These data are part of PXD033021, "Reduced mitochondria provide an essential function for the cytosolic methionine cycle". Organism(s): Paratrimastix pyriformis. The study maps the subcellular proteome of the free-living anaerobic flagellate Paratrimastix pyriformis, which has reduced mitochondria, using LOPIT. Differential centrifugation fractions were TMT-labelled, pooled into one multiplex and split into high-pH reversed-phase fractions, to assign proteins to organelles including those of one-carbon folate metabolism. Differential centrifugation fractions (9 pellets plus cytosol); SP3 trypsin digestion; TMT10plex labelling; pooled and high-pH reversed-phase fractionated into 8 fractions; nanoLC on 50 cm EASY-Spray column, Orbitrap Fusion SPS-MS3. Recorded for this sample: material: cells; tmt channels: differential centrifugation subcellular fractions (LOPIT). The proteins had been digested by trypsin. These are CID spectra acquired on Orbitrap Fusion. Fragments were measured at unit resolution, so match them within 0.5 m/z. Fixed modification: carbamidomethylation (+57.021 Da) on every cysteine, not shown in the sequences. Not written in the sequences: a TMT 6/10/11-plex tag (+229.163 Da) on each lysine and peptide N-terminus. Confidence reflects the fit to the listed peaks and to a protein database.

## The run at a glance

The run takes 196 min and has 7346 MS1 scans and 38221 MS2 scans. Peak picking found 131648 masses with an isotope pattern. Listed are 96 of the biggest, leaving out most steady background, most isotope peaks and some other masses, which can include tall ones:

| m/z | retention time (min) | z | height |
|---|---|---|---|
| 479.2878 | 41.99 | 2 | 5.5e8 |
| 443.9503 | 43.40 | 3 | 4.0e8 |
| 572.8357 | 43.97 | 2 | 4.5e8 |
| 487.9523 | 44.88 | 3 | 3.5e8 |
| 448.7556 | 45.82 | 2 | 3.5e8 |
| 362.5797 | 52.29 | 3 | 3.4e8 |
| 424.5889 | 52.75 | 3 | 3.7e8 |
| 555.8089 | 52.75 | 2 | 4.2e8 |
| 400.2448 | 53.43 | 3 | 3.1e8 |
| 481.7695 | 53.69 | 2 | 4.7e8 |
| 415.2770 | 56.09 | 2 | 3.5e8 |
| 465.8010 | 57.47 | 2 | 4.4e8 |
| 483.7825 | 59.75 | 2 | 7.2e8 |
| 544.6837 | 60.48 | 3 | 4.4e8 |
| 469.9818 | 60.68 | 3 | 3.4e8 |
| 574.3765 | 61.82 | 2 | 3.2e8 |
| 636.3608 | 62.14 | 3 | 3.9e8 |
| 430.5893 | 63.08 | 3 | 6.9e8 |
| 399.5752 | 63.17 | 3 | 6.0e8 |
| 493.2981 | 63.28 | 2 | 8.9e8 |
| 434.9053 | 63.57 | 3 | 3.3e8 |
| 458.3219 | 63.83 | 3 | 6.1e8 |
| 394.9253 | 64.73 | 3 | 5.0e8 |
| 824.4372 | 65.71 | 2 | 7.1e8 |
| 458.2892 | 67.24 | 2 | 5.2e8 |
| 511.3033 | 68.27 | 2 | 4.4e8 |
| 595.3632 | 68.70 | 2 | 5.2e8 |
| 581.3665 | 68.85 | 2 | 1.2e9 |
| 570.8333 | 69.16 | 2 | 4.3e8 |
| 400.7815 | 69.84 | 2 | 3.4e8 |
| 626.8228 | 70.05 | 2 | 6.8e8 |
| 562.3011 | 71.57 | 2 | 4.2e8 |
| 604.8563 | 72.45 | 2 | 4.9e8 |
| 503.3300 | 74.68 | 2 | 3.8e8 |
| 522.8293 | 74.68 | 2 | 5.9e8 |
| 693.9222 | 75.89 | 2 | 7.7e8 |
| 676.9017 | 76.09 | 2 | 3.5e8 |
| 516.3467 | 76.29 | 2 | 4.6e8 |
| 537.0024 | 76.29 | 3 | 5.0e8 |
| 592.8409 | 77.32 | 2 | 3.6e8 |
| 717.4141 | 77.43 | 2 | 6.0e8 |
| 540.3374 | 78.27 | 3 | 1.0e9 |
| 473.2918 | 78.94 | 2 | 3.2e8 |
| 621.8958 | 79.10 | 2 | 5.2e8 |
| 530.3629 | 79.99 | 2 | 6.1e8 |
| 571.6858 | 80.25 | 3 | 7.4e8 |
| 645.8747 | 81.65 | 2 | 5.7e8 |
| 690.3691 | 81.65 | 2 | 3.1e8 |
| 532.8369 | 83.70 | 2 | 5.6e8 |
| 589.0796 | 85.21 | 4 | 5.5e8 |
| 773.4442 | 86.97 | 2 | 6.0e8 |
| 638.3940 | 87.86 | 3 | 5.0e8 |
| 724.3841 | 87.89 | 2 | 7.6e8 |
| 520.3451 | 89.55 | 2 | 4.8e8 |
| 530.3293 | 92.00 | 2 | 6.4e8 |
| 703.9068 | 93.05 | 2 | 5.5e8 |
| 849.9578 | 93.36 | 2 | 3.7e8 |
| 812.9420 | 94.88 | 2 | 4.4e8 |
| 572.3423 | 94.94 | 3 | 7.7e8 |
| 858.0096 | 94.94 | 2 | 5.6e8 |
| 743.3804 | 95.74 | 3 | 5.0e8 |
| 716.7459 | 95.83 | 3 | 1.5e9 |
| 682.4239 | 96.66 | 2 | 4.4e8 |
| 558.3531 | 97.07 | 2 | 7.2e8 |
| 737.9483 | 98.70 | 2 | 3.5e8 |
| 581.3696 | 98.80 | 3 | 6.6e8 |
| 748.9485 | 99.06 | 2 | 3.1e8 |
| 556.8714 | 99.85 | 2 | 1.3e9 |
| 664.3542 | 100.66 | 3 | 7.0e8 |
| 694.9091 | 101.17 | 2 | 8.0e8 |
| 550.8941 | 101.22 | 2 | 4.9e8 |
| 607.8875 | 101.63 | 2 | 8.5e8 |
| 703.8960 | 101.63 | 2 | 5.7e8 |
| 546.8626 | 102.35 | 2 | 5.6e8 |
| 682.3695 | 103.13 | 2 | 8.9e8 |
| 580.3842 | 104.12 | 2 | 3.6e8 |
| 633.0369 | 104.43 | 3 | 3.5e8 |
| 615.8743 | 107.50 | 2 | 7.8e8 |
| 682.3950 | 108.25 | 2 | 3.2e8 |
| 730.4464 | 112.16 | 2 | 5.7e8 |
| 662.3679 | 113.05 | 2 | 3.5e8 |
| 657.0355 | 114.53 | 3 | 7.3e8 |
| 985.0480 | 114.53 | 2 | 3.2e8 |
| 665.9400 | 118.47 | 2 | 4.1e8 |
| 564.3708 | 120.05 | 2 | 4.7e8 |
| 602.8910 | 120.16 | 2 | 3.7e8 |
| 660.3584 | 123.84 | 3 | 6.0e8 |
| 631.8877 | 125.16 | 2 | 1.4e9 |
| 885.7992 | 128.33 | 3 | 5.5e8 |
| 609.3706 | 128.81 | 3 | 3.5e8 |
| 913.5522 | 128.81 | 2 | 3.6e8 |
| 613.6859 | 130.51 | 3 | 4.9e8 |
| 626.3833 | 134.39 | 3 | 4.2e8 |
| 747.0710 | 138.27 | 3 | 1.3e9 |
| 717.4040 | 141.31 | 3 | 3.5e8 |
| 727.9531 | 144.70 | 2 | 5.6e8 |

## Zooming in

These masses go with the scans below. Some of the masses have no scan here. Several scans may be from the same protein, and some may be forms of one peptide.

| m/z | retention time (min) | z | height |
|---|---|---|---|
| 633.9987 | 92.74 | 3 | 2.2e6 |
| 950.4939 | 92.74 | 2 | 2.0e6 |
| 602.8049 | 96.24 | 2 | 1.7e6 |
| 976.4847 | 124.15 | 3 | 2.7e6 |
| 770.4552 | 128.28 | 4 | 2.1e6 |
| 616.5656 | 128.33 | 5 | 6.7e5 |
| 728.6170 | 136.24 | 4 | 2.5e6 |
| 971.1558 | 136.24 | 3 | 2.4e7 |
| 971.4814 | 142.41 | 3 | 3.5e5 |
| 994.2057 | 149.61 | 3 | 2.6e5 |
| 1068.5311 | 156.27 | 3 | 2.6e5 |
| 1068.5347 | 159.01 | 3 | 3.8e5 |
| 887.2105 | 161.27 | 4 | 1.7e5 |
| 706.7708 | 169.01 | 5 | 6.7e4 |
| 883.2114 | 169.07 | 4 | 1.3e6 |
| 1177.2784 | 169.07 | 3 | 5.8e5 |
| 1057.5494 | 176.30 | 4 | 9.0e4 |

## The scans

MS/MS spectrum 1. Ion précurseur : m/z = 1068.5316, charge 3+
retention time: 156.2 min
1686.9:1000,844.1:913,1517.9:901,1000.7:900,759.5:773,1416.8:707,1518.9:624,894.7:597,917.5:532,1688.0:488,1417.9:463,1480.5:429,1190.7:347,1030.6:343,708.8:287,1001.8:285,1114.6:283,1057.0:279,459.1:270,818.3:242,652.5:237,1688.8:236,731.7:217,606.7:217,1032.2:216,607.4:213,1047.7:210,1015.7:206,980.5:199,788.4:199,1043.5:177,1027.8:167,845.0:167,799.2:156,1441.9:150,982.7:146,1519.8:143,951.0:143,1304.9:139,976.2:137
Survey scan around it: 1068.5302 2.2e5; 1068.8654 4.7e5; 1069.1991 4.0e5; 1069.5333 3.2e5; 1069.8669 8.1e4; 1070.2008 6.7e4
First choice: DAN[+0.9840]TDAVLCILTPQDMTNPTATAEAIAR (80%) / something else (20%)
Fragment ions: 1000.7 [y10] | 1114.6 [y11] | 1686.9 [y16] | 844.1 [y16^2] | 894.7 [y17^2] | 951.0 [y18^2] | 818.3 [b6] | 917.5 [b7] | 1030.6 [b8] | 1190.7 [b9] | 652.5 [b10^2] | 1416.8 [b11] | 1517.9 [b12] | 759.5 [b12^2] | 982.7 [y10-H2O] | 731.7 [y14^2 or y7] | 1001.8 [y10 M+1] | 1417.9 [b11 M+1] | 1518.9 [b12 M+1] | 1688.0 [y16 M+1]

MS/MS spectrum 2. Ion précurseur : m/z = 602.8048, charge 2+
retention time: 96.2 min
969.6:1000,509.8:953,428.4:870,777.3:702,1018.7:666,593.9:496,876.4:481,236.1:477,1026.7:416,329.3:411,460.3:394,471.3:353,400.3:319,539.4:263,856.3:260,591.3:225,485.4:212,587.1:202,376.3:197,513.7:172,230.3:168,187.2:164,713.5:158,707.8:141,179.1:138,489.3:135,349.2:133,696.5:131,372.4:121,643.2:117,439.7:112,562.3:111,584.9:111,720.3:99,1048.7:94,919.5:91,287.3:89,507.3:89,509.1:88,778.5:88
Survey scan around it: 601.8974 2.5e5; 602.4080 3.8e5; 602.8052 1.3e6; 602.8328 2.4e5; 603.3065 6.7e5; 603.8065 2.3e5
First choice: VVGPNCLGC (99%)
Fragment ions: 179.1 [y1] | 236.1 [y2] | 349.2 [y3] | 509.1 [y4] | 720.3 [y6] | 777.3 [y7] | 876.4 [y8] | 329.3 [b1] | 428.4 [b2] | 485.4 [b3] | 696.5 [b5] | 969.6 [b7] | 1026.7 [b8] | 400.3 [a2] | 593.9 [prec-H2O^2]

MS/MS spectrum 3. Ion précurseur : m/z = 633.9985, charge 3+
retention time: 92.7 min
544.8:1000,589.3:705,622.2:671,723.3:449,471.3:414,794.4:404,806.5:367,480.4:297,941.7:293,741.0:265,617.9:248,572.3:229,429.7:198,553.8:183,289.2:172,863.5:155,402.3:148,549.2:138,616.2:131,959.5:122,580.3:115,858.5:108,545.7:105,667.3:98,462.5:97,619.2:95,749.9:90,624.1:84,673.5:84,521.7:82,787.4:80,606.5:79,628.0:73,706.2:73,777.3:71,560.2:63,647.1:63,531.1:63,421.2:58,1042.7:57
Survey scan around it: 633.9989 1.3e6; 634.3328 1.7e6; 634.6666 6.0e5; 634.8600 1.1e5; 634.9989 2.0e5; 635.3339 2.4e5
First choice: SVSGLNATFASSM[+15.9949]INR (99%)
Fragment ions: 402.3 [y3] | 549.2 [y4] | 723.3 [y6] | 794.4 [y7] | 471.3 [y8^2] | 1042.7 [y9] | 521.7 [y9^2] | 560.2 [b4] | 673.5 [b5] | 787.4 [b6] | 858.5 [b7] | 959.5 [b8] | 480.4 [b8^2] | 553.8 [b9^2] | 589.3 [b10^2] | 749.9 [b13^2] | 806.5 [b14^2] | 863.5 [b15^2] | 619.2 [y5-NH3] | 706.2 [y6-NH3] | 777.3 [y7-NH3] | 544.8 [b9-H2O^2] | 580.3 [b10-H2O^2] | 624.1 [b11-H2O^2] | 667.3 [b12-H2O^2] | 741.0 [b13-H2O^2] | 289.2 [y2 or a1] | 628.0 [prec-H2O^3]

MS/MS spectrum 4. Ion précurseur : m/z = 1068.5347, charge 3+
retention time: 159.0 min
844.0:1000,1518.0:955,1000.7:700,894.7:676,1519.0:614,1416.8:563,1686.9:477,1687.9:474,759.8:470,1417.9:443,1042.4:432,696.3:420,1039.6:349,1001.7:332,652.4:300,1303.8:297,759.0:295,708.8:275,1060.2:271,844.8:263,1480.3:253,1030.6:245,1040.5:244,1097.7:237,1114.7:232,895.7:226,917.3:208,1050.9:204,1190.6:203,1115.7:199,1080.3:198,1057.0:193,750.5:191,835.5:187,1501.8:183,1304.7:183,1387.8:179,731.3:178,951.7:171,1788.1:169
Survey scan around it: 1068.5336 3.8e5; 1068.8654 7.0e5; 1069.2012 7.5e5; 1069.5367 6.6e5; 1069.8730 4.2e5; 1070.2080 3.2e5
First choice: DAN[+0.9840]TDAVLCILTPQDMTNPTATAEAIAR (80%) / something else (20%)
Fragment ions: 1000.7 [y10] | 1114.7 [y11] | 1686.9 [y16] | 844.0 [y16^2] | 894.7 [y17^2] | 1030.6 [b8] | 1190.6 [b9] | 1303.8 [b10] | 652.4 [b10^2] | 1416.8 [b11] | 1518.0 [b12] | 1387.8 [b24^2] | 1097.7 [y11-NH3] | 731.3 [y14^2 or y7] | 1001.7 [y10 M+1] | 1115.7 [y11 M+1] | 1304.7 [b10 M+1] | 1417.9 [b11 M+1] | 1519.0 [b12 M+1] | 1687.9 [y16 M+1]

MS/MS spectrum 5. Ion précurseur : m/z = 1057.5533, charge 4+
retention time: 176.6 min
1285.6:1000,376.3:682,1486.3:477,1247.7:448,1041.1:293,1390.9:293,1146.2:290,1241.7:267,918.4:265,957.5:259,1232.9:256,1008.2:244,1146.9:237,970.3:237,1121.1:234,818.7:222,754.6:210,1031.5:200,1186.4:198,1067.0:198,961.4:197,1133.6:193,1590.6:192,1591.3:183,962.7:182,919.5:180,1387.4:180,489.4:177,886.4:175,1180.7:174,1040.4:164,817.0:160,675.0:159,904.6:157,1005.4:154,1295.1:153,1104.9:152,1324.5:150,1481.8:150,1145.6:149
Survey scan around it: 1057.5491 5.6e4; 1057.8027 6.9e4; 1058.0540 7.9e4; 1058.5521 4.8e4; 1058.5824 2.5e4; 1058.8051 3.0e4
First choice: LAEISPAAM[+15.9949]AEFNSFLPAAWSHANPVDILGDADAIK (60%) / something else (40%)
Fragment ions: 376.3 [y1] | 489.4 [y2] | 918.4 [y7] | 1031.5 [y8] | 1145.6 [y20^2] | 1590.6 [b13] | 1241.7 [y10-H2O] | 1285.6 [b22-H2O^2 or b22-NH3^2] | 919.5 [y7 M+1]

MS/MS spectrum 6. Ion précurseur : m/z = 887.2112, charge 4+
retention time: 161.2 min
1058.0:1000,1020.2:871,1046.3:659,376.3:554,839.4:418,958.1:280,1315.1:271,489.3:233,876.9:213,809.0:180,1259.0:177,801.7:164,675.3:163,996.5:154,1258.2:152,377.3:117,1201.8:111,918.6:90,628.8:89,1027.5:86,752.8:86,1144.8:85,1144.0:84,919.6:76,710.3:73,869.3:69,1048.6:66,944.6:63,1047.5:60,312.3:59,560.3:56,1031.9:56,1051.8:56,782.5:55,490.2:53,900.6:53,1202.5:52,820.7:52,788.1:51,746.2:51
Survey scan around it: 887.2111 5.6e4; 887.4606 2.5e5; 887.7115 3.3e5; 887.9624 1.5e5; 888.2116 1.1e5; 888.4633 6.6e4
First choice: AM[+15.9949]AEFNSFLPAAWSHANPVDILGDADAIK (90%)
Fragment ions: 376.3 [y1] | 489.3 [y2] | 560.3 [y3] | 675.3 [y4] | 918.6 [y7] | 1144.8 [y9] | 1202.5 [y21^2] | 996.5 [b7] | 628.8 [b9^2] | 1046.3 [b17^2] | 1144.0 [b19^2] | 1201.8 [b20^2] | 1258.2 [b21^2] | 1315.1 [b22^2] | 900.6 [y7-H2O] | 944.6 [b15-H2O^2] | 377.3 [y1 M+1] | 490.2 [y2 M+1]

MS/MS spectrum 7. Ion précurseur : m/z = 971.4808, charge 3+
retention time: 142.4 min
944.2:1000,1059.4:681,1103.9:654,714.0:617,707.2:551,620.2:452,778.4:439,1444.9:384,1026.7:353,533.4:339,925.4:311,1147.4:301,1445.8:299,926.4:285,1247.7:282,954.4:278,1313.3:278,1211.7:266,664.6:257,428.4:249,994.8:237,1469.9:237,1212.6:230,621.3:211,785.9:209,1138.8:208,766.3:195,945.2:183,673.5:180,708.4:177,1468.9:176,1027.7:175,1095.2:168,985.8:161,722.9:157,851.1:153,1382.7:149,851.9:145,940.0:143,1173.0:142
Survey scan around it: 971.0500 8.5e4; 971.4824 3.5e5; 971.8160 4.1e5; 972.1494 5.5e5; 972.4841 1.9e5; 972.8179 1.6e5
First choice: VVGPN[+0.9840]CLGCASVSGLNATFASSMINR (75%) / something else (25%)
Fragment ions: 533.4 [y4] | 620.2 [y5] | 707.2 [y6] | 778.4 [y7] | 925.4 [y8] | 1026.7 [y9] | 1211.7 [y11] | 1468.9 [y14] | 428.4 [b2] | 673.5 [b11^2] | 1444.9 [b12] | 722.9 [b12^2] | 766.3 [b13^2] | 851.9 [b15^2] | 944.2 [b17^2] | 994.8 [b18^2] | 1103.9 [b20^2] | 1147.4 [b21^2] | 785.9 [b14-H2O^2] | 1059.4 [b19-H2O^2] | 621.3 [y5 M+1] | 708.4 [y6 M+1] | 1212.6 [y11 M+1] | 1445.8 [b12 M+1]

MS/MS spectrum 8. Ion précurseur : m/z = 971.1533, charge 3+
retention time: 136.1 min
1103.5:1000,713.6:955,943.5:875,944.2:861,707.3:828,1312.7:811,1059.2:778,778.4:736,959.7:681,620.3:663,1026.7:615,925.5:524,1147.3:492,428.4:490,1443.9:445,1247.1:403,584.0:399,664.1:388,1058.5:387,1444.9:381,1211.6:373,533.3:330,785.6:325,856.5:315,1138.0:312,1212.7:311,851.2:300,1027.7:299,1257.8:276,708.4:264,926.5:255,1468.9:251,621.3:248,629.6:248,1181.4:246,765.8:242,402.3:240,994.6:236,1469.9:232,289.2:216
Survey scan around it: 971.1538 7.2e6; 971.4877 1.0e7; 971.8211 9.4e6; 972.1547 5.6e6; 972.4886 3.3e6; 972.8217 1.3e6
First choice: VVGPNCLGCASVSGLNATFASSMINR (99%)
Fragment ions: 289.2 [y2] | 402.3 [y3] | 533.3 [y4] | 620.3 [y5] | 707.3 [y6] | 778.4 [y7] | 925.5 [y8] | 1211.6 [y11] | 1468.9 [y14] | 428.4 [b2] | 856.5 [b6] | 1257.8 [b10] | 629.6 [b10^2] | 1443.9 [b12] | 765.8 [b13^2] | 851.2 [b15^2] | 1103.5 [b20^2] | 785.6 [b14-H2O^2] | 1181.4 [b22-H2O^2] | 943.5 [y18^2 or b17^2] | 1026.7 [y9 or b8] | 621.3 [y5 M+1] | 708.4 [y6 M+1] | 926.5 [y8 M+1] | 1212.7 [y11 M+1] | 1444.9 [b12 M+1] | 1469.9 [y14 M+1]

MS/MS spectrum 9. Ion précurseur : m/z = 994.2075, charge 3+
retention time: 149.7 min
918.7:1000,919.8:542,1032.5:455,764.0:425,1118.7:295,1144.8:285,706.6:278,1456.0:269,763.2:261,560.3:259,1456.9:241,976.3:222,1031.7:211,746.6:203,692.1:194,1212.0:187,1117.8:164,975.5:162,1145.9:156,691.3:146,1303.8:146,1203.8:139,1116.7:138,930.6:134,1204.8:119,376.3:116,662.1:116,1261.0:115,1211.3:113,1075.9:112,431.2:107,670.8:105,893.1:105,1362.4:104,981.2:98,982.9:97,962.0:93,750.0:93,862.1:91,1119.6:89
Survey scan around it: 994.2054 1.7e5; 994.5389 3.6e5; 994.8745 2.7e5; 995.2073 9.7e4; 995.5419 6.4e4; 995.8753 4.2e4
Relative to scan 6, this peptide measures about 565.22 Da lighter. The peaks in common include scan 6's y1, y7 and y9. Moved by the same mass, divided by the ion's charge: that scan's b21^2 to 975.5 (b16^2 here), b22^2 to 1032.5 (b17^2 here).
First choice: NSFLPAAWSHANPVDILGDADAIK (99%)
Fragment ions: 376.3 [y1] | 746.6 [y5] | 918.7 [y7] | 1031.7 [y8] | 1144.8 [y9] | 1456.0 [y12] | 691.3 [b4] | 930.6 [b7] | 1116.7 [b8] | 1203.8 [b9] | 706.6 [b11^2] | 975.5 [b16^2] | 1032.5 [b17^2] | 1211.3 [b21^2] | 431.2 [b2 or y6^2] | 560.3 [y3 or b3-H2O] | 919.8 [y7 M+1] | 1204.8 [b9 M+1] | 1456.9 [y12 M+1]

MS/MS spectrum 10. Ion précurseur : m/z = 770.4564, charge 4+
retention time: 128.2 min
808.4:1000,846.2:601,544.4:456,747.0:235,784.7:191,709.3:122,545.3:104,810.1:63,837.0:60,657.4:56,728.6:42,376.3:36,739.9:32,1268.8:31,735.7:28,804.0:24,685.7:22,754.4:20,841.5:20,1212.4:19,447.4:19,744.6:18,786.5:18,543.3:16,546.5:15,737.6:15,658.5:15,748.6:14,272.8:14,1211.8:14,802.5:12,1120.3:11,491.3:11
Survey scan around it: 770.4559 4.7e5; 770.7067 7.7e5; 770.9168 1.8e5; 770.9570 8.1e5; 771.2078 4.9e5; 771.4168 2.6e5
First choice: AYPSIHACPDKIELAIIAIPAK (90%)
Fragment ions: 376.3 [y1] | 544.4 [y3] | 657.4 [y4] | 728.6 [y5] | 685.7 [b14^3] | 709.3 [b15^3] | 747.0 [b16^3] | 784.7 [b17^3] | 808.4 [b18^3] | 846.2 [b19^3] | 545.3 [y3 M+1] | 658.5 [y4 M+1]

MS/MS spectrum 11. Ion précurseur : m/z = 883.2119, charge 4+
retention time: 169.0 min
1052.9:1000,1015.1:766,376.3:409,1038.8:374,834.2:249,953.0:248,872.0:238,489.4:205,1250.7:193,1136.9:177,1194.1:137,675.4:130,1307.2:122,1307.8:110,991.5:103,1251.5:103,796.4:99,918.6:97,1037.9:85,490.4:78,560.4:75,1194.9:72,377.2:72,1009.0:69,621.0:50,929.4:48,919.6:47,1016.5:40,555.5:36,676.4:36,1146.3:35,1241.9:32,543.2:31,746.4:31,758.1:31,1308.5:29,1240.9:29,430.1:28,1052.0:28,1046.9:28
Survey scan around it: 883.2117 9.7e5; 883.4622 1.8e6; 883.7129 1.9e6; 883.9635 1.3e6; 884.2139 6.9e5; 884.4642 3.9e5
Compared with scan 6, the neutral mass is about 16.00 Da lighter. Recurring here: that scan's y1, y2, y3, y4 and y7. Moved by the same mass, divided by the ion's charge: that scan's b17^2 to 1037.9, b22^2 to 1307.2.
First choice: AMAEFNSFLPAAWSHANPVDILGDADAIK (90%)
Fragment ions: 376.3 [y1] | 489.4 [y2] | 560.4 [y3] | 675.4 [y4] | 746.4 [y5] | 918.6 [y7] | 1037.9 [b17^2] | 1307.2 [b22^2] | 1136.9 [y20-H2O^2] | 377.2 [y1 M+1] | 490.4 [y2 M+1] | 676.4 [y4 M+1] | 919.6 [y7 M+1]

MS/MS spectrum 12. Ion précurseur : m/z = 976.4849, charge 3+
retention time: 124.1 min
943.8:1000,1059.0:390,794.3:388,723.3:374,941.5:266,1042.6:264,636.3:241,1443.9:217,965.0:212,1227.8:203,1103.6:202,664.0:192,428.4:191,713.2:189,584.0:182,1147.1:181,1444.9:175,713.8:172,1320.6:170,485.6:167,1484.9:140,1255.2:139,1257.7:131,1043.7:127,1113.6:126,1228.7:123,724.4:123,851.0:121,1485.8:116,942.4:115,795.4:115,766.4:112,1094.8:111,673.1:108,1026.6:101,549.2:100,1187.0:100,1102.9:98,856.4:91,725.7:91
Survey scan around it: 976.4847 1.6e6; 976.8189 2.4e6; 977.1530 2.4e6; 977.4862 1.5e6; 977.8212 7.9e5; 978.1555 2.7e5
Compared with scan 8, the neutral mass is about 15.99 Da heavier. Shared peaks include that scan's b2, b6, b10, b12 and b15^2. Moved by the same mass: scan 8's y4 to 549.2, y5 to 636.3, y6 to 723.3, y7 to 794.3, y8 to 941.5.
First choice: VVGPNCLGCASVSGLNATFASSM[+15.9949]INR (99%)
Fragment ions: 549.2 [y4] | 636.3 [y5] | 723.3 [y6] | 794.3 [y7] | 941.5 [y8] | 1042.6 [y9] | 1113.6 [y10] | 1227.8 [y11] | 1484.9 [y14] | 428.4 [b2] | 856.4 [b6] | 1026.6 [b8] | 1257.7 [b10] | 673.1 [b11^2] | 1443.9 [b12] | 766.4 [b13^2] | 851.0 [b15^2] | 943.8 [b17^2] | 1320.6 [b24^2] | 1059.0 [b19-H2O^2] | 485.6 [b3 or b7^2] | 724.4 [y6 M+1] | 795.4 [y7 M+1] | 942.4 [y8 M+1] | 1043.7 [y9 M+1] | 1228.7 [y11 M+1] | 1444.9 [b12 M+1] | 1485.8 [y14 M+1]

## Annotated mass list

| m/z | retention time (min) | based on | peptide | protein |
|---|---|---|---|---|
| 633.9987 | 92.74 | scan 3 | SVSGLNATFASSM[+15.9949]INR | Acetyl-CoA synthetase (A0ABQ8UX06) |
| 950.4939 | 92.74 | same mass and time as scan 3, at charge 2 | SVSGLNATFASSM[+15.9949]INR | Acetyl-CoA synthetase (A0ABQ8UX06) |
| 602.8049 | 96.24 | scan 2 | VVGPNCLGC | Acetyl-CoA synthetase (A0ABQ8UX06) |
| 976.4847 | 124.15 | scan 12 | VVGPNCLGCASVSGLNATFASSM[+15.9949]INR | Acetyl-CoA synthetase (A0ABQ8UX06) |
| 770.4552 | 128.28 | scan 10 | AYPSIHACPDKIELAIIAIPAK | Acetyl-CoA synthetase (A0ABQ8UX06) |
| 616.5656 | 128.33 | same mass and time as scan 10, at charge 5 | AYPSIHACPDKIELAIIAIPAK | Acetyl-CoA synthetase (A0ABQ8UX06) |
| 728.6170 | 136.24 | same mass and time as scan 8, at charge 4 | VVGPNCLGCASVSGLNATFASSMINR | Acetyl-CoA synthetase (A0ABQ8UX06) |
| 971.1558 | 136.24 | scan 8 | VVGPNCLGCASVSGLNATFASSMINR | Acetyl-CoA synthetase (A0ABQ8UX06) |
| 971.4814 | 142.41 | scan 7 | VVGPN[+0.9840]CLGCASVSGLNATFASSMINR (uncertain) | Acetyl-CoA synthetase (A0ABQ8UX06), if the peptide is right |
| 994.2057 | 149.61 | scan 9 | NSFLPAAWSHANPVDILGDADAIK | Acetyl-CoA synthetase (A0ABQ8UX06) |
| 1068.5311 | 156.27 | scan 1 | DAN[+0.9840]TDAVLCILTPQDMTNPTATAEAIAR (uncertain) | Acetyl-CoA synthetase (A0ABQ8UX06), if the peptide is right |
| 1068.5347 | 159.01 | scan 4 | DAN[+0.9840]TDAVLCILTPQDMTNPTATAEAIAR (uncertain) | Acetyl-CoA synthetase (A0ABQ8UX06), if the peptide is right |
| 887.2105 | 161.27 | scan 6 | AM[+15.9949]AEFNSFLPAAWSHANPVDILGDADAIK | Acetyl-CoA synthetase (A0ABQ8UX06) |
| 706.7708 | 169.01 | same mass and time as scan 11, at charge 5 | AMAEFNSFLPAAWSHANPVDILGDADAIK | Acetyl-CoA synthetase (A0ABQ8UX06) |
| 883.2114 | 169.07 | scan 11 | AMAEFNSFLPAAWSHANPVDILGDADAIK | Acetyl-CoA synthetase (A0ABQ8UX06) |
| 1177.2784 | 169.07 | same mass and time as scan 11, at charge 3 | AMAEFNSFLPAAWSHANPVDILGDADAIK | Acetyl-CoA synthetase (A0ABQ8UX06) |
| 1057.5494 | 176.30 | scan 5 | LAEISPAAM[+15.9949]AEFNSFLPAAWSHANPVDILGDADAIK (uncertain) | Acetyl-CoA synthetase (A0ABQ8UX06), if the peptide is right |

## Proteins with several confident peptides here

- Scans 2, 3, 6, 8, 9, 10, 11 and 12: 6 peptides of Acetyl-CoA synthetase (PAPYR_1269, A0ABQ8UX06). These scans cover residues 190-211, 260-285 and 464-492 of its 862 residues. Scans 1, 4, 5 and 7 may belong here too.